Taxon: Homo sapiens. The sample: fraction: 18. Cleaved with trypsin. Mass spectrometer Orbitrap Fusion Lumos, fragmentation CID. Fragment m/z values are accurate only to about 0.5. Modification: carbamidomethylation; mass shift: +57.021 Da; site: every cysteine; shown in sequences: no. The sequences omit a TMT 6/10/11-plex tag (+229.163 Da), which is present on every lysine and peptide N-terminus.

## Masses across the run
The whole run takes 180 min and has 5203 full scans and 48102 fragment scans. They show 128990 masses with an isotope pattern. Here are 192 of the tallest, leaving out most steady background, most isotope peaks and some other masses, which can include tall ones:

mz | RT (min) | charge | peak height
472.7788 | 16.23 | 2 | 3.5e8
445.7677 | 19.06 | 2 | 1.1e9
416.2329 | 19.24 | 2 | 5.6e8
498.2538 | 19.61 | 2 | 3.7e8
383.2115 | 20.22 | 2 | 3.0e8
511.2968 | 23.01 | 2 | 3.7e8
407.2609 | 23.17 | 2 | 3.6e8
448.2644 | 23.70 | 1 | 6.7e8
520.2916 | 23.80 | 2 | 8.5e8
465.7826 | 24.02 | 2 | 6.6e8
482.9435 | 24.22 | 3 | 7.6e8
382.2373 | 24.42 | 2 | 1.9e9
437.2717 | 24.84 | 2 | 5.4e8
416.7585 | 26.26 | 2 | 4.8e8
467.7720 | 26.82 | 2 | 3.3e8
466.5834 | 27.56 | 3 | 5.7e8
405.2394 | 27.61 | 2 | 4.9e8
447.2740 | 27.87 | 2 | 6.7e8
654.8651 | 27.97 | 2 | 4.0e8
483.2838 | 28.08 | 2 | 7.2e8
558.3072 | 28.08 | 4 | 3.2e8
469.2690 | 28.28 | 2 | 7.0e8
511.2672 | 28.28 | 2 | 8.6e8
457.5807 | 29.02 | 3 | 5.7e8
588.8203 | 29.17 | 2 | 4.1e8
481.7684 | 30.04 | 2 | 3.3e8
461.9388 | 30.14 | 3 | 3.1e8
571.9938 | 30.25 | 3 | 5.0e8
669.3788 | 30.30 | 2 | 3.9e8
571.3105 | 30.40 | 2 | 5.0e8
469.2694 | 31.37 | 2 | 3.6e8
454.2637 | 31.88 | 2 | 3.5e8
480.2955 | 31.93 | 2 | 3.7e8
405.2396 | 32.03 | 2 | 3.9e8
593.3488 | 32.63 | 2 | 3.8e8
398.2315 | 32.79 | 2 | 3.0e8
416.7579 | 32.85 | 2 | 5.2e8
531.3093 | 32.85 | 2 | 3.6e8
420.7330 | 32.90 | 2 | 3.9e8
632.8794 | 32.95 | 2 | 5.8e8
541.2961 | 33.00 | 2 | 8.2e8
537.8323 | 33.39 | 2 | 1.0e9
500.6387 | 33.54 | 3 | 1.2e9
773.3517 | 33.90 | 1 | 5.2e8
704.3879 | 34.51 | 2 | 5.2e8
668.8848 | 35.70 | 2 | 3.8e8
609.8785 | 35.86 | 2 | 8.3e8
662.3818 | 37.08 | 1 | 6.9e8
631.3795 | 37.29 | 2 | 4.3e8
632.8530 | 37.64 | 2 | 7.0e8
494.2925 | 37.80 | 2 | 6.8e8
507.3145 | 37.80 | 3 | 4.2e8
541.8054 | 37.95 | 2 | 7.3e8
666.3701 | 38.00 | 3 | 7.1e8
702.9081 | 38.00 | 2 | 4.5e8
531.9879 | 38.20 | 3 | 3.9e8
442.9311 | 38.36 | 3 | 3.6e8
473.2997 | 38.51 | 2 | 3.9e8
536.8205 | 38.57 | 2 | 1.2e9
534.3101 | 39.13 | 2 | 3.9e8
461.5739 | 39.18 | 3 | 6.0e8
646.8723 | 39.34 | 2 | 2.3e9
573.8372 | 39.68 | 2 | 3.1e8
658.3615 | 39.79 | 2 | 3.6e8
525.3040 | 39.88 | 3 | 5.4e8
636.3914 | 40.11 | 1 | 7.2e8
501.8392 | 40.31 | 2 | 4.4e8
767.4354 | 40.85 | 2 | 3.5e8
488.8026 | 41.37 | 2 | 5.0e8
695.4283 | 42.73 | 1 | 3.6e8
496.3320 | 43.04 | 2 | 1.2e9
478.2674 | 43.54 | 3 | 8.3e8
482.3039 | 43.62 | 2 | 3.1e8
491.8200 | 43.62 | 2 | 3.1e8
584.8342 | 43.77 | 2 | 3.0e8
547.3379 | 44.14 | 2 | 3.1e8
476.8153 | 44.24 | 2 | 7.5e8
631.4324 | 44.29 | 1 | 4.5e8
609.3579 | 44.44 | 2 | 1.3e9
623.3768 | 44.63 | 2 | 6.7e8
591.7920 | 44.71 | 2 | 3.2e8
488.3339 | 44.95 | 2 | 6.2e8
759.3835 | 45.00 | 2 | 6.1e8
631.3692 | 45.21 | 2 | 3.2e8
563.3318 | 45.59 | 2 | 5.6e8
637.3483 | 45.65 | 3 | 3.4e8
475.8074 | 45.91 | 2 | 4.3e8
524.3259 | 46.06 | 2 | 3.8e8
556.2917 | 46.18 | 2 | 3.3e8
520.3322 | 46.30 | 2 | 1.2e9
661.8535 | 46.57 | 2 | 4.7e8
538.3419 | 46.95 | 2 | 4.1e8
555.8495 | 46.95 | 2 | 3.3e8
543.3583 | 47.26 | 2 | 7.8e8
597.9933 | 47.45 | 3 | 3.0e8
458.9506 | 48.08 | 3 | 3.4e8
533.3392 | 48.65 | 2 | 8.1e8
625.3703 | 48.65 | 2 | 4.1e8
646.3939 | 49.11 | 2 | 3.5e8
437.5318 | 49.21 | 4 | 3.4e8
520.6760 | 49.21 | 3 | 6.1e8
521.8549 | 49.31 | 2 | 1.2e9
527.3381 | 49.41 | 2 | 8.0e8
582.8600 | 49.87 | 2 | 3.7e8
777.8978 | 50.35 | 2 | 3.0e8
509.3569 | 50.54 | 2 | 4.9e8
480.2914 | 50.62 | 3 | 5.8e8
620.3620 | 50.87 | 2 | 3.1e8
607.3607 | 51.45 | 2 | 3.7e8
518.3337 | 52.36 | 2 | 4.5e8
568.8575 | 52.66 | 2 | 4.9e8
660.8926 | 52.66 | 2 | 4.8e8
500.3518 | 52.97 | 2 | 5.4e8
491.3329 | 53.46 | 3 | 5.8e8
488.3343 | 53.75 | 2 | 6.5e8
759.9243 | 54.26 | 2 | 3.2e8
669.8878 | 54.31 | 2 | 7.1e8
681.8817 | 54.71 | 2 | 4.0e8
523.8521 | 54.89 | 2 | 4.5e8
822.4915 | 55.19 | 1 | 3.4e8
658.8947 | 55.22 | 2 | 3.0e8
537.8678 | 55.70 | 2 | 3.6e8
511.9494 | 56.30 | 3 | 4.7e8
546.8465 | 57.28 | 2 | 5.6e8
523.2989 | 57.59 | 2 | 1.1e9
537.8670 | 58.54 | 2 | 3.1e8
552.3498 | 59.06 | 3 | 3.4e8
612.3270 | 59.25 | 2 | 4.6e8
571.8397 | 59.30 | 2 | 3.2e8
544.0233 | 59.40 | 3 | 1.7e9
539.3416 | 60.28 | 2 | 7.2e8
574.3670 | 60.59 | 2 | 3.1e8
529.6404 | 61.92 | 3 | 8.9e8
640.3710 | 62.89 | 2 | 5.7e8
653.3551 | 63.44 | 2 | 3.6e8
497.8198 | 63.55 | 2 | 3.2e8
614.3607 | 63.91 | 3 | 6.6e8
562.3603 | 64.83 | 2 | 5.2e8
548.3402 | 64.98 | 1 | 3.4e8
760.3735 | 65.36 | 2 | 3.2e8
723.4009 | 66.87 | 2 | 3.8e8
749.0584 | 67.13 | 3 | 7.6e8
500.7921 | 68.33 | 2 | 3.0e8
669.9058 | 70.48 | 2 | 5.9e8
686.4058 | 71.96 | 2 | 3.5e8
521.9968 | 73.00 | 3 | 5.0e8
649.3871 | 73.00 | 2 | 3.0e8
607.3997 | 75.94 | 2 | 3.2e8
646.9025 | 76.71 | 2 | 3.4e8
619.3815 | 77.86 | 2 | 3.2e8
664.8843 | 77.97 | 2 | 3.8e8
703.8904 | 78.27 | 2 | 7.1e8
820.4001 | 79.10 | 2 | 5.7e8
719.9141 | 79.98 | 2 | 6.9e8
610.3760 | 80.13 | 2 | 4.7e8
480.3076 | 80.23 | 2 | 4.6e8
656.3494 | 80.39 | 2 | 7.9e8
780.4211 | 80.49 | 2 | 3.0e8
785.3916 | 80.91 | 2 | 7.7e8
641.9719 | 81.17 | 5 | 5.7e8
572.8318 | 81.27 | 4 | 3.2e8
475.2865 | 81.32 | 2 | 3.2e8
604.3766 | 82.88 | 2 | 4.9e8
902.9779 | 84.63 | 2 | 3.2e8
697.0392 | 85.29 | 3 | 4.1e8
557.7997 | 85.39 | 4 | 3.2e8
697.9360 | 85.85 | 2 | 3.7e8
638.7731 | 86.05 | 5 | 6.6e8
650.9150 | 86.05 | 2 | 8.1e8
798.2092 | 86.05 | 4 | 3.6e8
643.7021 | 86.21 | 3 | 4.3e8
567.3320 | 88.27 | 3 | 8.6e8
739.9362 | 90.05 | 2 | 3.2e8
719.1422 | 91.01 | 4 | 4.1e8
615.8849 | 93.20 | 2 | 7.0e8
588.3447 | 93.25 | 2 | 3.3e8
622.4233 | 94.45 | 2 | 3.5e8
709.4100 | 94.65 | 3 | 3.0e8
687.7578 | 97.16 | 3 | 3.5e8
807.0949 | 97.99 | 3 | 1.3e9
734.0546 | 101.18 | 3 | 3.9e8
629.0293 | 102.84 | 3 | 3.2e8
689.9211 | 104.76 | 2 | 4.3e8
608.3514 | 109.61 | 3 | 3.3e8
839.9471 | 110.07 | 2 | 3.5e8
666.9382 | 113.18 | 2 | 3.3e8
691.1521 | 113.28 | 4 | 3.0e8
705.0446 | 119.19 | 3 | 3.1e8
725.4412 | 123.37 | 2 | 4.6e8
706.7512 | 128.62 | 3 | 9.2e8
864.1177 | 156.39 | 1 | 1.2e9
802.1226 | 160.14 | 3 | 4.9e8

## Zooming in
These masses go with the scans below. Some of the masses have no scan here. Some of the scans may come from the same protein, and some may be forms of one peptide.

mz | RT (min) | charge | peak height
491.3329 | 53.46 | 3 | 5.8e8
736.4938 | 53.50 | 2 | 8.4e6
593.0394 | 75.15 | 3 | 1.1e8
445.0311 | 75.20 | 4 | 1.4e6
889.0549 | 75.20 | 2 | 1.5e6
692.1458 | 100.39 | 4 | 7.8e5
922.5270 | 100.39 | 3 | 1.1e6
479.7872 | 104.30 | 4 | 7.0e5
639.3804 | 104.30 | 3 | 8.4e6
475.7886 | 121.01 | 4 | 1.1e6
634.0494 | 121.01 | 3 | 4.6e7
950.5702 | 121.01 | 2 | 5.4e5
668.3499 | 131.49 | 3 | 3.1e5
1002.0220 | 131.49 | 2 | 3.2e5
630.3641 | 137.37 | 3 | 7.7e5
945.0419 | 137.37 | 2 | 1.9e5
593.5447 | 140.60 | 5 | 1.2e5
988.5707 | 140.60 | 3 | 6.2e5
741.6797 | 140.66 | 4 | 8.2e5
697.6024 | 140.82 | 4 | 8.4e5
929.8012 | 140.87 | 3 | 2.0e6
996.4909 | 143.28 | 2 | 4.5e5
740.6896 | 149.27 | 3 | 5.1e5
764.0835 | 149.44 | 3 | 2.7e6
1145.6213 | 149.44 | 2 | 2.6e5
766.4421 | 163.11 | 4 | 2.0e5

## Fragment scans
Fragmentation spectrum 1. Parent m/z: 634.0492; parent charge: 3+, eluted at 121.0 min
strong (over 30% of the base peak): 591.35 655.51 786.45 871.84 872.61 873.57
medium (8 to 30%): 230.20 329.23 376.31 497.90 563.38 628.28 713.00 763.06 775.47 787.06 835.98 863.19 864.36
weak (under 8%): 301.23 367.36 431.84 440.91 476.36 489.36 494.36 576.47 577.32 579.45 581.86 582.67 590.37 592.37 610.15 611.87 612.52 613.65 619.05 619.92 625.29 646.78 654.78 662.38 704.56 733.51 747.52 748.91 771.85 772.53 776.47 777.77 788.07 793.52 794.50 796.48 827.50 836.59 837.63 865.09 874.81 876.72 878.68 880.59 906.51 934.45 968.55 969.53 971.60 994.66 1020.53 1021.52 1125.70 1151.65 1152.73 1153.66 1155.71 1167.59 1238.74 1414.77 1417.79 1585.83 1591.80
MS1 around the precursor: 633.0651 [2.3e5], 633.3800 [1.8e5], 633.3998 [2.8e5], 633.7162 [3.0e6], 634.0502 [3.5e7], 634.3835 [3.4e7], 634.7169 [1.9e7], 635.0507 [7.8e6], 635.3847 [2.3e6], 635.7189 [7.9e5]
Plausible peptides:
1. VFDAIMNFKK [confident, 99%]
Marked peaks:
- 301.23: a1
- 329.23: b1
- 376.31: y1
- 440.91: y3²⁺
- 476.36: b2
- 497.90: y4²⁺
- 563.38: a3 or y5²⁺
- 591.35: b3
- 592.37: b3 13C
- 628.28: parent-H2O³⁺
- 655.51: y7²⁺
- 662.38: b4
- 713.00: y8²⁺
- 733.51: y2
- 763.06: b9²⁺
- 775.47: b5
- 776.47: b5 13C
- 786.45: y9²⁺
- 880.59: y3
- 906.51: b6
- 994.66: y4
- 1020.53: b7
- 1021.52: b7 13C
- 1125.70: y5
- 1167.59: b8
- 1238.74: y6

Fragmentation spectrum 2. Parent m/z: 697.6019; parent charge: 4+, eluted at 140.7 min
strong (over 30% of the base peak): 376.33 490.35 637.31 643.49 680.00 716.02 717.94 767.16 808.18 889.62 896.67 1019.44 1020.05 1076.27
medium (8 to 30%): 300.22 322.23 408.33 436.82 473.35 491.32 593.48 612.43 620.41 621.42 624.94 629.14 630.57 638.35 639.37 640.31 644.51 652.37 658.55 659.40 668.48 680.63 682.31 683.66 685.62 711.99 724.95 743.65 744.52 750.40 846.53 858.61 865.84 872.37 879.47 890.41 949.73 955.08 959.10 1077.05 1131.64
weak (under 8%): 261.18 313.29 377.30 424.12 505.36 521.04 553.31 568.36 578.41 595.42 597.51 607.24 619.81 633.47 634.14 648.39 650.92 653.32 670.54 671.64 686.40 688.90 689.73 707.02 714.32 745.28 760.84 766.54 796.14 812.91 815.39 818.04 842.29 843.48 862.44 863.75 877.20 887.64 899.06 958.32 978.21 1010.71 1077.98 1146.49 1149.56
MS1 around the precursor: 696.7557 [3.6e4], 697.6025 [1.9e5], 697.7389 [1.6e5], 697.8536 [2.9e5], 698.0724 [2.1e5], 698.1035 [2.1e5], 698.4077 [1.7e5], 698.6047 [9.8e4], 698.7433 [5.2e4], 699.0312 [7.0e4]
Plausible peptides:
1. HDAVYGPADTMVQYMELFNK [confident, 99%]
Marked peaks:
- 376.33: y1
- 377.30: y1 13C
- 408.33: b5²⁺
- 436.82: b6²⁺
- 473.35: y2-NH3
- 490.35: y2
- 491.32: y2 13C
- 553.31: b3
- 629.14: b10²⁺
- 637.31: y3
- 638.35: y3 13C
- 652.37: b4
- 653.32: b4 13C
- 750.40: y4
- 766.54: y10²⁺
- 808.18: b13²⁺
- 815.39: b5
- 872.37: b6
- 879.47: y5
- 889.62: b14²⁺
- 955.08: b15²⁺
- 1019.44: b16²⁺
- 1076.27: b17²⁺
- 1149.56: b18²⁺

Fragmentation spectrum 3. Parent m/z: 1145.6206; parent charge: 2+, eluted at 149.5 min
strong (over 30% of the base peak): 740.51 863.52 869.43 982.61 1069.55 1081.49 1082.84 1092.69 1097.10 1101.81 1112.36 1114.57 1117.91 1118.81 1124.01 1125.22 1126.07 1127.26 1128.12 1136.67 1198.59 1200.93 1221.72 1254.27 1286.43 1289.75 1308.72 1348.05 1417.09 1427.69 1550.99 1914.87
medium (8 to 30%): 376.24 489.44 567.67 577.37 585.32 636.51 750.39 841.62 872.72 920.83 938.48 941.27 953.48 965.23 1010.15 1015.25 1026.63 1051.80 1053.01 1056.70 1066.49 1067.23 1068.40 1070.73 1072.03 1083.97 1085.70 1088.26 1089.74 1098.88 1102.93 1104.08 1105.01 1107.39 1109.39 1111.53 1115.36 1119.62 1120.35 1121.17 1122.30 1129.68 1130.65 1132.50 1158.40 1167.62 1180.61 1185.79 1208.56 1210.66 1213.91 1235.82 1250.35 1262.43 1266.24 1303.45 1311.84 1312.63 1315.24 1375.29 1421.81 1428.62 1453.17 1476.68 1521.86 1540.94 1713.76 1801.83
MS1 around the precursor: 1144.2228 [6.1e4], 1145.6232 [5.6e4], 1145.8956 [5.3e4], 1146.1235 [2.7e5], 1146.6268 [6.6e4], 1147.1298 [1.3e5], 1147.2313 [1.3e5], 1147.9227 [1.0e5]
Plausible peptides:
1. SLFYELSENDLNFIK [confident, 99%]
Marked peaks:
- 376.24: y1
- 489.44: y2
- 577.37: b3
- 636.51: y3
- 740.51: b4
- 750.39: y4
- 863.52: y5
- 869.43: b5
- 982.61: b6
- 1069.55: b7
- 1070.73: b7 13C
- 1092.69: y7
- 1136.67: parent-H2O²⁺
- 1180.61: b8-H2O
- 1198.59: b8
- 1221.72: y8
- 1308.72: y9
- 1421.81: y10
- 1427.69: b10
- 1428.62: b10 13C
- 1550.99: y11
- 1713.76: y12
- 1801.83: b13
- 1914.87: b14

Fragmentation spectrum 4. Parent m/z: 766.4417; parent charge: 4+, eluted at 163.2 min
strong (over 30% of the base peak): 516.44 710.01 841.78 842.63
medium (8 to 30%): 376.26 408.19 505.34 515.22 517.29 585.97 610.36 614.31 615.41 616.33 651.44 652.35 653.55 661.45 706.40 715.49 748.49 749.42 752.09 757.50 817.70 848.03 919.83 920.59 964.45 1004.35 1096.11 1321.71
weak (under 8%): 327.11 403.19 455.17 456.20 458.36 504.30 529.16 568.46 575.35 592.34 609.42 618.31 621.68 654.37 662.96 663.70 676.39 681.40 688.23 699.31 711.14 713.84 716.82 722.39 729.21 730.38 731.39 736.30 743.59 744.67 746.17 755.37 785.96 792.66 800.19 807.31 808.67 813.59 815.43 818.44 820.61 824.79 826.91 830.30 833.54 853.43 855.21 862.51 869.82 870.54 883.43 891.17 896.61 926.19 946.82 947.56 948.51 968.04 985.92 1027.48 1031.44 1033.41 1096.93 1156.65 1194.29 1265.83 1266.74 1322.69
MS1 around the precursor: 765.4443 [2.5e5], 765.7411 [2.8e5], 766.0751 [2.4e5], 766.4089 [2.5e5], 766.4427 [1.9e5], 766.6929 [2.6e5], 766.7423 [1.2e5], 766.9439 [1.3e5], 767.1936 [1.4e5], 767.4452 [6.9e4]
Plausible peptides:
1. W(+3.99)LPAGDALLQMITIHLPSPVTAQK [tentative, 55%]
2. something unlisted [tentative, 45%]
Marked peaks:
- 376.26: y1
- 504.30: y2
- 505.34: a2
- 515.22: b2-H2O
- 575.35: y3
- 676.39: y4
- 715.49: b11²⁺
- 752.09: y12-H2O²⁺
- 757.50: y5-H2O
- 817.70: y13²⁺
- 1004.35: b16²⁺
- 1096.11: b18²⁺ or y18²⁺
- 1265.83: y22²⁺

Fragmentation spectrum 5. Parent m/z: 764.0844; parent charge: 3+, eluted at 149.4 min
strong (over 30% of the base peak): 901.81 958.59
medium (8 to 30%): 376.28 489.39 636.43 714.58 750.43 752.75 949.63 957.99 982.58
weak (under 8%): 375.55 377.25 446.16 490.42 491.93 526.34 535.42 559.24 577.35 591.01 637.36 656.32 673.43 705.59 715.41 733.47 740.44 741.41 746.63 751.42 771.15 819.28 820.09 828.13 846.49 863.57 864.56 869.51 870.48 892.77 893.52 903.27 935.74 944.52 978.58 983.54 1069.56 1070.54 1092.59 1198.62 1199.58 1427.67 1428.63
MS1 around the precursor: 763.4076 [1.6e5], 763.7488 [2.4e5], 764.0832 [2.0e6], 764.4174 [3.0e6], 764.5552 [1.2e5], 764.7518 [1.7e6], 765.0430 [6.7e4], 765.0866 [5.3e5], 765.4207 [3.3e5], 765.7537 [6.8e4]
The same neutral mass as scan 3, in a different charge state and at about the same time. Shared peaks include that scan's b7, b8, b10, y1, y2, y3, y4 and y5.
Plausible peptides:
1. SLFYELSENDLNFIK [confident, 99%]
Marked peaks:
- 376.28: y1
- 377.25: y1 13C
- 489.39: y2
- 490.42: y2 13C
- 577.35: b3
- 636.43: y3
- 637.36: y3 13C
- 705.59: b10-H2O²⁺
- 714.58: b10²⁺
- 740.44: b4
- 741.41: b4 13C
- 750.43: y4
- 751.42: y4 13C
- 771.15: b11²⁺
- 828.13: b12²⁺
- 863.57: y5
- 864.56: y5 13C
- 869.51: b5
- 870.48: b5 13C
- 901.81: b13²⁺
- 957.99: b14²⁺
- 982.58: b6
- 983.54: b6 13C
- 1069.56: b7
- 1070.54: b7 13C
- 1198.62: b8
- 1199.58: b8 13C
- 1427.67: b10

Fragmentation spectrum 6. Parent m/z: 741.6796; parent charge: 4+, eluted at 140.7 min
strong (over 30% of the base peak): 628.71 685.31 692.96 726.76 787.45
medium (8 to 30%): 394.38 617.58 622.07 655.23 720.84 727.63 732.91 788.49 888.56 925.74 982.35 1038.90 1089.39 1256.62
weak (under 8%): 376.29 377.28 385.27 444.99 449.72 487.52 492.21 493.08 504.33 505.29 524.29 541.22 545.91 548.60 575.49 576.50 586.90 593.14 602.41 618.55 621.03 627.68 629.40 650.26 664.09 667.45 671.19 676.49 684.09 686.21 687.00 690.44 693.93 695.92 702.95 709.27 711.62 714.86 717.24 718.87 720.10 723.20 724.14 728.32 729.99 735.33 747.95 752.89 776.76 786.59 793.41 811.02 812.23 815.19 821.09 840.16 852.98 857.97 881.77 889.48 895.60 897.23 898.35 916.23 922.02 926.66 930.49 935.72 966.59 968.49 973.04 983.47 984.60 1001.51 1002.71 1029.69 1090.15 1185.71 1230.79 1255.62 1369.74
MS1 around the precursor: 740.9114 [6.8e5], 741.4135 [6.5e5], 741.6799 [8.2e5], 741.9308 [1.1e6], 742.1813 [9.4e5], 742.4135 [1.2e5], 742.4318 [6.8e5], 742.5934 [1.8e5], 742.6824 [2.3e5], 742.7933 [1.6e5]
Plausible peptides:
1. ERPISLGIFPLPAGDGLLTPDAQK [confident, 99%]
Marked peaks:
- 376.29: y1
- 377.28: y1 13C
- 394.38: y5²⁺
- 444.99: y6²⁺
- 504.33: y2
- 505.29: y2 13C
- 548.60: b8²⁺
- 575.49: y3
- 622.07: b9²⁺
- 690.44: y4
- 726.76: b11²⁺ or b19³⁺
- 787.45: y5
- 788.49: y5 13C
- 811.02: b13²⁺
- 888.56: y6
- 889.48: y6 13C
- 897.23: b15²⁺
- 925.74: b16²⁺ or b6
- 982.35: b17²⁺
- 1001.51: y7
- 1038.90: b18²⁺
- 1089.39: b19²⁺

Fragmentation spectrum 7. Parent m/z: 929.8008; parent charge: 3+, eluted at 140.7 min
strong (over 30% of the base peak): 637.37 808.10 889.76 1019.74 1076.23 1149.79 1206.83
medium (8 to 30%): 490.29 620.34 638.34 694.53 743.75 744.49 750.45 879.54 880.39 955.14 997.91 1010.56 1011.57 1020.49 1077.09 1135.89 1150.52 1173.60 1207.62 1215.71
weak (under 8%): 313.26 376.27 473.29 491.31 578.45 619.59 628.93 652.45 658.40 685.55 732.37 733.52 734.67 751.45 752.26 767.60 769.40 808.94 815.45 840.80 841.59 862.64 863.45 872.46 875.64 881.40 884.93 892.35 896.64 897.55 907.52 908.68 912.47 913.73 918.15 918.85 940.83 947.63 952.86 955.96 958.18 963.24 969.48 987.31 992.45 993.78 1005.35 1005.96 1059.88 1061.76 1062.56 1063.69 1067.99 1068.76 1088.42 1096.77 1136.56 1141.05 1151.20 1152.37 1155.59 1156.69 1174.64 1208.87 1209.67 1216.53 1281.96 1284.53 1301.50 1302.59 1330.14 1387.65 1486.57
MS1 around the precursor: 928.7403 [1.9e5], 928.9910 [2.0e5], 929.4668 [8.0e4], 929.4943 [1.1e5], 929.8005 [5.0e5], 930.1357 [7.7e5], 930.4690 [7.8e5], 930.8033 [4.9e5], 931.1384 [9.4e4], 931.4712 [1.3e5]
Same neutral mass as scan 2, at another charge and at about the same time. Shared peaks include that scan's b16²⁺, b17²⁺, b18²⁺, y1, y2, y3, y4 and y5.
Plausible peptides:
1. HDAVYGPADTMVQYMELFNK [confident, 99%]
Marked peaks:
- 376.27: y1
- 473.29: y2-NH3
- 490.29: y2
- 491.31: y2 13C
- 628.93: b10²⁺
- 637.37: y3
- 638.34: y3 13C
- 652.45: b4
- 694.53: b11²⁺
- 743.75: b12²⁺
- 750.45: y4
- 751.45: y4 13C
- 808.10: b13²⁺
- 815.45: b5
- 872.46: b6
- 879.54: y5
- 889.76: b14²⁺
- 955.14: b15²⁺
- 969.48: b7
- 1010.56: y6
- 1011.57: y6 13C
- 1019.74: b16²⁺
- 1076.23: b17²⁺
- 1149.79: b18²⁺
- 1173.60: y7
- 1174.64: y7 13C
- 1206.83: b19²⁺
- 1387.65: b11

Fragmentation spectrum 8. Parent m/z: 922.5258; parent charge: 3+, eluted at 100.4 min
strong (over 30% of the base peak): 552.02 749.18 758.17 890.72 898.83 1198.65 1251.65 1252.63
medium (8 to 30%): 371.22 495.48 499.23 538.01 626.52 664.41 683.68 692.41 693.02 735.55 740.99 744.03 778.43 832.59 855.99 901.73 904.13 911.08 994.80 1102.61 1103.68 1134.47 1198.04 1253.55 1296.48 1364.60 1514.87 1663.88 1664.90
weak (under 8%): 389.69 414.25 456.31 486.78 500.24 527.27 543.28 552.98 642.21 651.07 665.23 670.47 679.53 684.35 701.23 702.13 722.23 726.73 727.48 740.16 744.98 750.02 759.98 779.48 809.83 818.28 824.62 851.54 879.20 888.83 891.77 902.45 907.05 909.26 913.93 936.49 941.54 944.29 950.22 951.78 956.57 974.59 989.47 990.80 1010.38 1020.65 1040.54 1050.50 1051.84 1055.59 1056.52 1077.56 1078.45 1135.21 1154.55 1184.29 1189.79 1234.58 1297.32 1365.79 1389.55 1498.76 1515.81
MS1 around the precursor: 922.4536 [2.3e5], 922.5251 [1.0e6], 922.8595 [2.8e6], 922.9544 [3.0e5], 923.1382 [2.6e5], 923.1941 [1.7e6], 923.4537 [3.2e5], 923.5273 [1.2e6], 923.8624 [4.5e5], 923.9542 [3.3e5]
Plausible peptides:
1. LAIHNPNLPTTLPVNSQNIQPVR [confident, 99%]
Marked peaks:
- 371.22: y3
- 414.25: b2
- 495.48: b7²⁺
- 499.23: y4
- 500.24: y4 13C
- 527.27: b3
- 552.02: b8²⁺
- 626.52: y11²⁺
- 664.41: b4
- 665.23: b4 13C
- 692.41: b11-H2O²⁺
- 749.18: b12-H2O²⁺
- 758.17: b12²⁺
- 778.43: b5
- 779.48: b5 13C
- 832.59: y15²⁺
- 855.99: b14²⁺
- 904.13: b15-H2O²⁺
- 941.54: y8
- 956.57: b16²⁺
- 989.47: b7
- 994.80: y18²⁺
- 1020.65: b17²⁺
- 1055.59: y9
- 1056.52: y9 13C
- 1077.56: b18²⁺
- 1102.61: b8
- 1103.68: b8 13C
- 1134.47: b19²⁺
- 1154.55: y10
- 1198.65: b20²⁺
- 1251.65: y11
- 1252.63: y11 13C
- 1296.48: b22²⁺
- 1364.60: y12
- 1365.79: y12 13C
- 1514.87: b12
- 1515.81: b12 13C
- 1663.88: y15
- 1664.90: y15 13C

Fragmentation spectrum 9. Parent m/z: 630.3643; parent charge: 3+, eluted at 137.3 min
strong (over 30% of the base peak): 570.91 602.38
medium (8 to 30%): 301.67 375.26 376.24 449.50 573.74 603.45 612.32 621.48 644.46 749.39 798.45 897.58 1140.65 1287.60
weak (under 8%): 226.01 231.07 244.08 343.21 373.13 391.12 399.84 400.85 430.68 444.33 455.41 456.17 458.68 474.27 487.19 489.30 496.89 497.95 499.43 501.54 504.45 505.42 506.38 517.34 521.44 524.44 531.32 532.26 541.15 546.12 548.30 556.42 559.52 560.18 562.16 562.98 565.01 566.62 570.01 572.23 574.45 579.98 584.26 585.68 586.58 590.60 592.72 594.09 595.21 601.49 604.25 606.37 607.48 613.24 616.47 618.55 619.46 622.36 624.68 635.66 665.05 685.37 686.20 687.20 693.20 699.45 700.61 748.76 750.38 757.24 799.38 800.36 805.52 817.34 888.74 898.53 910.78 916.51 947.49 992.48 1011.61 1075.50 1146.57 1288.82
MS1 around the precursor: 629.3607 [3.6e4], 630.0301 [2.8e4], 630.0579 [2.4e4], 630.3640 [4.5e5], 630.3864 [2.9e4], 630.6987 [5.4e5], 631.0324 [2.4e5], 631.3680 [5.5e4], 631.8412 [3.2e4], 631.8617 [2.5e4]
Plausible peptides:
1. NILDLVNEFPEK [confident, 99%]
Marked peaks:
- 301.67: y3²⁺
- 375.26: y4²⁺
- 376.24: y1
- 449.50: b6²⁺
- 496.89: y6²⁺
- 505.42: y2
- 506.38: b7²⁺
- 570.91: b8²⁺
- 602.38: y3
- 603.45: y3 13C
- 644.46: b9²⁺
- 685.37: b4
- 686.20: b4 13C
- 749.39: y4
- 750.38: y4 13C
- 798.45: b5
- 799.38: b5 13C
- 897.58: b6
- 898.53: b6 13C
- 992.48: y6
- 1011.61: b7
- 1140.65: b8
- 1287.60: b9

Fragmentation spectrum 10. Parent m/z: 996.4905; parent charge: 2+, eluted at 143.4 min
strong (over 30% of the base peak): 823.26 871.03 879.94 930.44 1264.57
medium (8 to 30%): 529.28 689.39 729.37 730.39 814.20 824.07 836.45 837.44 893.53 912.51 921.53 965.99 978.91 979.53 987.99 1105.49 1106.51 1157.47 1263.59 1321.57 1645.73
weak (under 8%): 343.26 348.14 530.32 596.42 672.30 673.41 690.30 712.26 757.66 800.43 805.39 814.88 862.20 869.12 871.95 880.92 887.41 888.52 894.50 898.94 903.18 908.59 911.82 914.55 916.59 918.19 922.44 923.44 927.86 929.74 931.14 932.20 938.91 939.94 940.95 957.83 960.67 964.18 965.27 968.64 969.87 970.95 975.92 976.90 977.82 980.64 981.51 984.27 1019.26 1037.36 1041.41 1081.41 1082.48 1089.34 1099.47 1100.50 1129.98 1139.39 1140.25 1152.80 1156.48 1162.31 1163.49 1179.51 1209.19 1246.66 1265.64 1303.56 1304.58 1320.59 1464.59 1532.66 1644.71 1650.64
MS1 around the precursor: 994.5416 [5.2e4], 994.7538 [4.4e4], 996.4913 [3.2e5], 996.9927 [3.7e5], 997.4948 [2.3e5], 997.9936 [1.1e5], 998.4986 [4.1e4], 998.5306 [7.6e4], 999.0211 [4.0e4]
Plausible peptides:
1. IWCFGPDGTGPNILTD [fairly confident, 90%]
Marked peaks:
- 343.26: b1
- 348.14: y3
- 529.28: b2
- 530.32: b2 13C
- 689.39: b3
- 729.37: y7
- 730.39: y7 13C
- 836.45: b4
- 887.41: y9
- 888.52: y9 13C
- 893.53: b5
- 1099.47: y11
- 1105.49: b7
- 1156.48: y12
- 1263.59: b9
- 1320.59: b10
- 1644.71: b13

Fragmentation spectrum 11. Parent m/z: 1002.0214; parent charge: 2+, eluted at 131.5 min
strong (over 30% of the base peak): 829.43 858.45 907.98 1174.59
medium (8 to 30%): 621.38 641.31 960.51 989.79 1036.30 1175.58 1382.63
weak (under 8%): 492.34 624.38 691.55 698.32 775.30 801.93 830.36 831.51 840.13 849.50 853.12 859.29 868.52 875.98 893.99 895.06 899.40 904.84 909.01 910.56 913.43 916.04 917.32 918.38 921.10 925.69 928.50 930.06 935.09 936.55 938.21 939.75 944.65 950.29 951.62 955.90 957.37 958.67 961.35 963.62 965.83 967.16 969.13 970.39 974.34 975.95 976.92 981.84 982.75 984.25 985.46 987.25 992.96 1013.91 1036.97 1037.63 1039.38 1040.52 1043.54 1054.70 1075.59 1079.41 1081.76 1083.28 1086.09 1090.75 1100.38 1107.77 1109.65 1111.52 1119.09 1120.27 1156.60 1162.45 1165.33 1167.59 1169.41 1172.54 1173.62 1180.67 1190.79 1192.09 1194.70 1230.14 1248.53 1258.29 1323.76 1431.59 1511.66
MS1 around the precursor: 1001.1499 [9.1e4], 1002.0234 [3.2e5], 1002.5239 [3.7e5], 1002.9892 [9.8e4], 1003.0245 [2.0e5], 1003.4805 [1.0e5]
Plausible peptides:
1. YVEPIEDVPCGNIVGL [fairly confident, 90%]
Marked peaks:
- 492.34: b2
- 621.38: b3
- 829.43: y8
- 830.36: y8 13C
- 831.51: b5
- 928.50: y9
- 960.51: b6
- 961.35: b6 13C
- 1043.54: y10
- 1075.59: b7
- 1156.60: b8-H2O
- 1172.54: y11
- 1173.62: y11 13C
- 1174.59: b8
- 1175.58: b8 13C
- 1382.63: y13
- 1511.66: y14

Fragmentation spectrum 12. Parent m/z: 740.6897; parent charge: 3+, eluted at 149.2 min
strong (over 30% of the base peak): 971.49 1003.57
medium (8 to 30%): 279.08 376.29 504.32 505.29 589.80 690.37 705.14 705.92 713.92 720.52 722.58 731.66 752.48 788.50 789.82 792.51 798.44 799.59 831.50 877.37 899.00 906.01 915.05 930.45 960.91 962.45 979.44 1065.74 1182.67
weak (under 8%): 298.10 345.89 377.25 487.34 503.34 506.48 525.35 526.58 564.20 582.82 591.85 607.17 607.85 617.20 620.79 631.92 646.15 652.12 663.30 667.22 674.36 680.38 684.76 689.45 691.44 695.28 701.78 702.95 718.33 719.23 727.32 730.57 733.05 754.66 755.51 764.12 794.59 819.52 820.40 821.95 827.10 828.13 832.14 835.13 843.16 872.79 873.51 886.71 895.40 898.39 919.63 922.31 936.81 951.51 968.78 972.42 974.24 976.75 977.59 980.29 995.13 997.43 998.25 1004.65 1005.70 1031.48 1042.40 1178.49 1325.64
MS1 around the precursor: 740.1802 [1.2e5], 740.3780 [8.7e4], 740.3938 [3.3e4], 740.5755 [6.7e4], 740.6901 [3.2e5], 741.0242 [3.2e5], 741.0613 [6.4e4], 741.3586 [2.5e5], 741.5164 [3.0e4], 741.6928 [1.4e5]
Plausible peptides:
1. DSASVVDQFFTDTEGLPY [fairly confident, 90%]
Marked peaks:
- 279.08: y2
- 503.34: b3
- 589.80: b9²⁺
- 689.45: b5
- 705.14: b11-H2O²⁺
- 713.92: b11²⁺
- 788.50: b6
- 877.37: y8-H2O or b14-H2O²⁺
- 895.40: y8
- 906.01: b15-H2O²⁺
- 915.05: b15²⁺
- 962.45: b16-H2O²⁺
- 971.49: b16²⁺
- 1003.57: a8
- 1031.48: b8
- 1042.40: y9
- 1178.49: b9
- 1325.64: b10

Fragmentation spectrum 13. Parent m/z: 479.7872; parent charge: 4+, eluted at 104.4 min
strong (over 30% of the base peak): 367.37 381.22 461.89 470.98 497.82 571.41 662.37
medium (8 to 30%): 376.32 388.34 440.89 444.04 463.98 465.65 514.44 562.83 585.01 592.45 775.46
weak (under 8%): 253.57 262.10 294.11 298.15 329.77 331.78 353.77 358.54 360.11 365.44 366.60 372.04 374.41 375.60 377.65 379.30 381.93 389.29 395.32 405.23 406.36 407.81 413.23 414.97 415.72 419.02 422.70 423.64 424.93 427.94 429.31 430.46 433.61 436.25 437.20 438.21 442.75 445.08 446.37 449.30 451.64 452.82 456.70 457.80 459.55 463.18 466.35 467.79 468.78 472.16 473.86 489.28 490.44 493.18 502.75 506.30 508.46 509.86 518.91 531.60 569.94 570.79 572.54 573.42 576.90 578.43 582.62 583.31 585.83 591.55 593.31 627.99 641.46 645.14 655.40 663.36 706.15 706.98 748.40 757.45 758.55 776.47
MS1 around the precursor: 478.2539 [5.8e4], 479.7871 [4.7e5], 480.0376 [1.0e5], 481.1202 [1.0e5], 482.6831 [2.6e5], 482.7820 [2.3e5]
Relative to scan 1, the neutral mass is about 15.99 Da heavier. Shared peaks include that scan's b4, b5, y1, y3²⁺ and y4²⁺.
Plausible peptides:
1. VFDAIM(+15.99)NFKK [confident, 99%]
Marked peaks:
- 367.37: y2²⁺
- 376.32: y1
- 381.22: y5³⁺
- 388.34: b5²⁺
- 440.89: y3²⁺
- 461.89: b6²⁺
- 497.82: y4²⁺
- 571.41: y5²⁺
- 592.45: b8²⁺
- 662.37: b4
- 775.46: b5
- 776.47: b5 13C

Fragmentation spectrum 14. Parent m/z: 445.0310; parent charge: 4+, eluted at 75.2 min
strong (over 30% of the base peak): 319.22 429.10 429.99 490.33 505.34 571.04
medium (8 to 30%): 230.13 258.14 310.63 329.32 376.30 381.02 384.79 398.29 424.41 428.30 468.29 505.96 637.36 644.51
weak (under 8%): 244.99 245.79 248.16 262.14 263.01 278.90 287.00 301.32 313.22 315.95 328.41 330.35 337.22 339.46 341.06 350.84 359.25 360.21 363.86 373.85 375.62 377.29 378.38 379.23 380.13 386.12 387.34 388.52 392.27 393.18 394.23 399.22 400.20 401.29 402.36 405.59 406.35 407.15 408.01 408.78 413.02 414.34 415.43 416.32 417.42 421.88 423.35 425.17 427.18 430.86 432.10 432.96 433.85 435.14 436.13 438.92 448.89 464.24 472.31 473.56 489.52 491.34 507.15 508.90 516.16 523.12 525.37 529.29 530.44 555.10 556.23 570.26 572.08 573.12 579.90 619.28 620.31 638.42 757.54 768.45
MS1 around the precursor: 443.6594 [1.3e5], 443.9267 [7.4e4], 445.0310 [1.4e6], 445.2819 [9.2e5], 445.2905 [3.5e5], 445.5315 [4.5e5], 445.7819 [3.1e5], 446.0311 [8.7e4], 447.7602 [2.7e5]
Plausible peptides:
1. IKPVLMM(+15.99)NK [confident, 99%]
Marked peaks:
- 319.22: y3²⁺
- 376.30: y1
- 377.29: y1 13C
- 384.79: y4²⁺
- 490.33: y2
- 491.34: y2 13C
- 505.34: b5²⁺
- 571.04: b6²⁺
- 637.36: y3
- 638.42: y3 13C
- 644.51: b7²⁺

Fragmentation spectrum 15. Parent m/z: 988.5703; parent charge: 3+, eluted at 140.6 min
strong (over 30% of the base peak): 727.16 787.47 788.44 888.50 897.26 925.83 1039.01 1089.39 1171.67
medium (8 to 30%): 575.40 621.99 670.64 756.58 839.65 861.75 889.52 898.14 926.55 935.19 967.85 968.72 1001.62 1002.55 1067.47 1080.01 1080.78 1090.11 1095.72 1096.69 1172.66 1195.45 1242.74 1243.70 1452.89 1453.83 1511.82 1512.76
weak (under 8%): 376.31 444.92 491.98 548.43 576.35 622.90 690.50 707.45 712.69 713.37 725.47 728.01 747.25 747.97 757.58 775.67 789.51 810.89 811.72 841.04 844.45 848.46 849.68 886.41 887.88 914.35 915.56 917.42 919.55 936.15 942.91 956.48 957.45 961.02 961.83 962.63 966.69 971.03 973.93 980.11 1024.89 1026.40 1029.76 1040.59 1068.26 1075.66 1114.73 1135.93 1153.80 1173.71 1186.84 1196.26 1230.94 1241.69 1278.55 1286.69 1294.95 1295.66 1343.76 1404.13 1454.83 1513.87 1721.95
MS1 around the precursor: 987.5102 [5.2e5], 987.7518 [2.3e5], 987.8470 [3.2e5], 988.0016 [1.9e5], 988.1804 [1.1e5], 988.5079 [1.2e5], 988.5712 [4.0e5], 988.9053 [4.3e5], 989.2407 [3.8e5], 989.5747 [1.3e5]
The same neutral mass as scan 6, in a different charge state and at about the same time. Shared peaks include that scan's b18²⁺, b19²⁺, y1, y3, y4, y5, y6 and y7.
Plausible peptides:
1. ERPISLGIFPLPAGDGLLTPDAQK [confident, 99%]
Marked peaks:
- 376.31: y1
- 548.43: b8²⁺
- 575.40: y3
- 576.35: y3 13C
- 621.99: b9²⁺
- 670.64: b10²⁺
- 690.50: y4
- 707.45: b4-H2O
- 725.47: b4
- 727.16: b11²⁺
- 756.58: y13²⁺
- 775.67: b12²⁺
- 787.47: y5
- 788.44: y5 13C
- 839.65: b14²⁺
- 861.75: y15²⁺
- 888.50: y6
- 889.52: y6 13C
- 897.26: b15²⁺
- 925.83: b16²⁺
- 935.19: y16²⁺
- 1001.62: y7
- 1002.55: y7 13C
- 1039.01: b18²⁺
- 1089.39: b19²⁺
- 1095.72: b8
- 1114.73: y8
- 1171.67: y9
- 1172.66: y9 13C
- 1195.45: b21²⁺
- 1230.94: b22²⁺
- 1242.74: b9
- 1243.70: b9 13C
- 1286.69: y10
- 1343.76: y11
- 1452.89: b11
- 1453.83: b11 13C
- 1511.82: y13
- 1512.76: y13 13C
- 1721.95: y15

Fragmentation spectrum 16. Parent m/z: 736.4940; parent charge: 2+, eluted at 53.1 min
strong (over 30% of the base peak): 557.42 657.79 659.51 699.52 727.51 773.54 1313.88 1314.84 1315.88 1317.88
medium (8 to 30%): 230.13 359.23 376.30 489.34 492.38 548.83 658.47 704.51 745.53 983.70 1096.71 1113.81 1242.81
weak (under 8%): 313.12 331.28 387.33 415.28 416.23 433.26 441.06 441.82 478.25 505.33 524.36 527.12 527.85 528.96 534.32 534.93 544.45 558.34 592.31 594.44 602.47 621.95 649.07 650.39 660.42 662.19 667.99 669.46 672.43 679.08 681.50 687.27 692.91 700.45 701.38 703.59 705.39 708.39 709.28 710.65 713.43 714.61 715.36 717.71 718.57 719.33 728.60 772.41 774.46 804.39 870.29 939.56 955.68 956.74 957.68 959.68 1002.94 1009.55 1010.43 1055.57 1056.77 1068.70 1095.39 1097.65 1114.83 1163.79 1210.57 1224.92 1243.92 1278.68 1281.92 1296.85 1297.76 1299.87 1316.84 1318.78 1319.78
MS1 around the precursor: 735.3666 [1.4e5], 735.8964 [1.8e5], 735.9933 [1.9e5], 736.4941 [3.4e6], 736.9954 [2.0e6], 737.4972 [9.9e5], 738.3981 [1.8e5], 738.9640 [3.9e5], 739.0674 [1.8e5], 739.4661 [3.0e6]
Plausible peptides:
1. EGKPLLK [confident, 99%]
Marked peaks:
- 331.28: a1
- 359.23: b1
- 376.30: y1
- 416.23: b2
- 489.34: y2
- 492.38: b5²⁺
- 528.96: y5²⁺
- 557.42: y6²⁺
- 602.47: y3
- 681.50: y4-H2O
- 699.52: y4
- 700.45: y4 13C
- 727.51: parent-H2O²⁺
- 745.53: a3
- 773.54: b3
- 774.46: b3 13C
- 955.68: a5
- 983.70: b5
- 1056.77: y5
- 1068.70: a6
- 1096.71: b6
- 1097.65: b6 13C
- 1113.81: y6
- 1114.83: y6 13C

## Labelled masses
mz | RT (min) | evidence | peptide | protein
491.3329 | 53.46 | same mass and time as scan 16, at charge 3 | EGKPLLK | EEF2
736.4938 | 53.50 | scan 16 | EGKPLLK | EEF2
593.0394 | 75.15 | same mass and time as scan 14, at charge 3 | IKPVLMM(+15.99)NK | EEF2
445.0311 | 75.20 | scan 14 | IKPVLMM(+15.99)NK | EEF2
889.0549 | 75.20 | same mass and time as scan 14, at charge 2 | IKPVLMM(+15.99)NK | EEF2
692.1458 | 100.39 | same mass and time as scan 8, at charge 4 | LAIHNPNLPTTLPVNSQNIQPVR | KLF5
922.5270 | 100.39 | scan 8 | LAIHNPNLPTTLPVNSQNIQPVR | KLF5
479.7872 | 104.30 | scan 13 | VFDAIM(+15.99)NFKK | EEF2
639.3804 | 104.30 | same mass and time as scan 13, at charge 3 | VFDAIM(+15.99)NFKK | EEF2
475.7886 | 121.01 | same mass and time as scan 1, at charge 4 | VFDAIMNFKK | EEF2
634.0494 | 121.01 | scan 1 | VFDAIMNFKK | EEF2
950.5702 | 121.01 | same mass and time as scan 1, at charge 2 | VFDAIMNFKK | EEF2
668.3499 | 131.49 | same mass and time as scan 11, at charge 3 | YVEPIEDVPCGNIVGL | EEF2
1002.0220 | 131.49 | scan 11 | YVEPIEDVPCGNIVGL | EEF2
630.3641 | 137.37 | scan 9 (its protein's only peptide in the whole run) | NILDLVNEFPEK | OXNAD1 (rests on one peptide)
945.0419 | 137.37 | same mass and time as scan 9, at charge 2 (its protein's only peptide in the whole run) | NILDLVNEFPEK | OXNAD1 (rests on one peptide)
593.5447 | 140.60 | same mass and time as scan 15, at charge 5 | ERPISLGIFPLPAGDGLLTPDAQK | SPAG9
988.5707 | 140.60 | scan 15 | ERPISLGIFPLPAGDGLLTPDAQK | SPAG9
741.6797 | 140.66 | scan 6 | ERPISLGIFPLPAGDGLLTPDAQK | SPAG9
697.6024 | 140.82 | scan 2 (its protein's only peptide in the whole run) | HDAVYGPADTMVQYMELFNK | MED20 (rests on one peptide)
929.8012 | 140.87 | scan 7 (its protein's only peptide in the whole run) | HDAVYGPADTMVQYMELFNK | MED20 (rests on one peptide)
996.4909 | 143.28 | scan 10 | IWCFGPDGTGPNILTD | EEF2
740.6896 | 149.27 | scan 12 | DSASVVDQFFTDTEGLPY | KLF5
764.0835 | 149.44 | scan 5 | SLFYELSENDLNFIK | EEF2
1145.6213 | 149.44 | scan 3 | SLFYELSENDLNFIK | EEF2
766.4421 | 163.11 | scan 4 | W(+3.99)LPAGDALLQMITIHLPSPVTAQK (uncertain) | EEF2, if the peptide is right

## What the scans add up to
- Scans 1, 3, 5, 10, 11, 13, 14 and 16: 6 peptides of Elongation factor 2 (EEF2, P13639). These scans cover residues 76-90, 151-159, 300-309, 331-337, 457-472 and 649-664 of its 858 residues. Scan 4 may belong here too.
- Scans 8 and 12: 2 peptides of Krueppel-like factor 5 (KLF5, Q13887). These scans cover residues 115-132 and 336-358 of its 457 residues.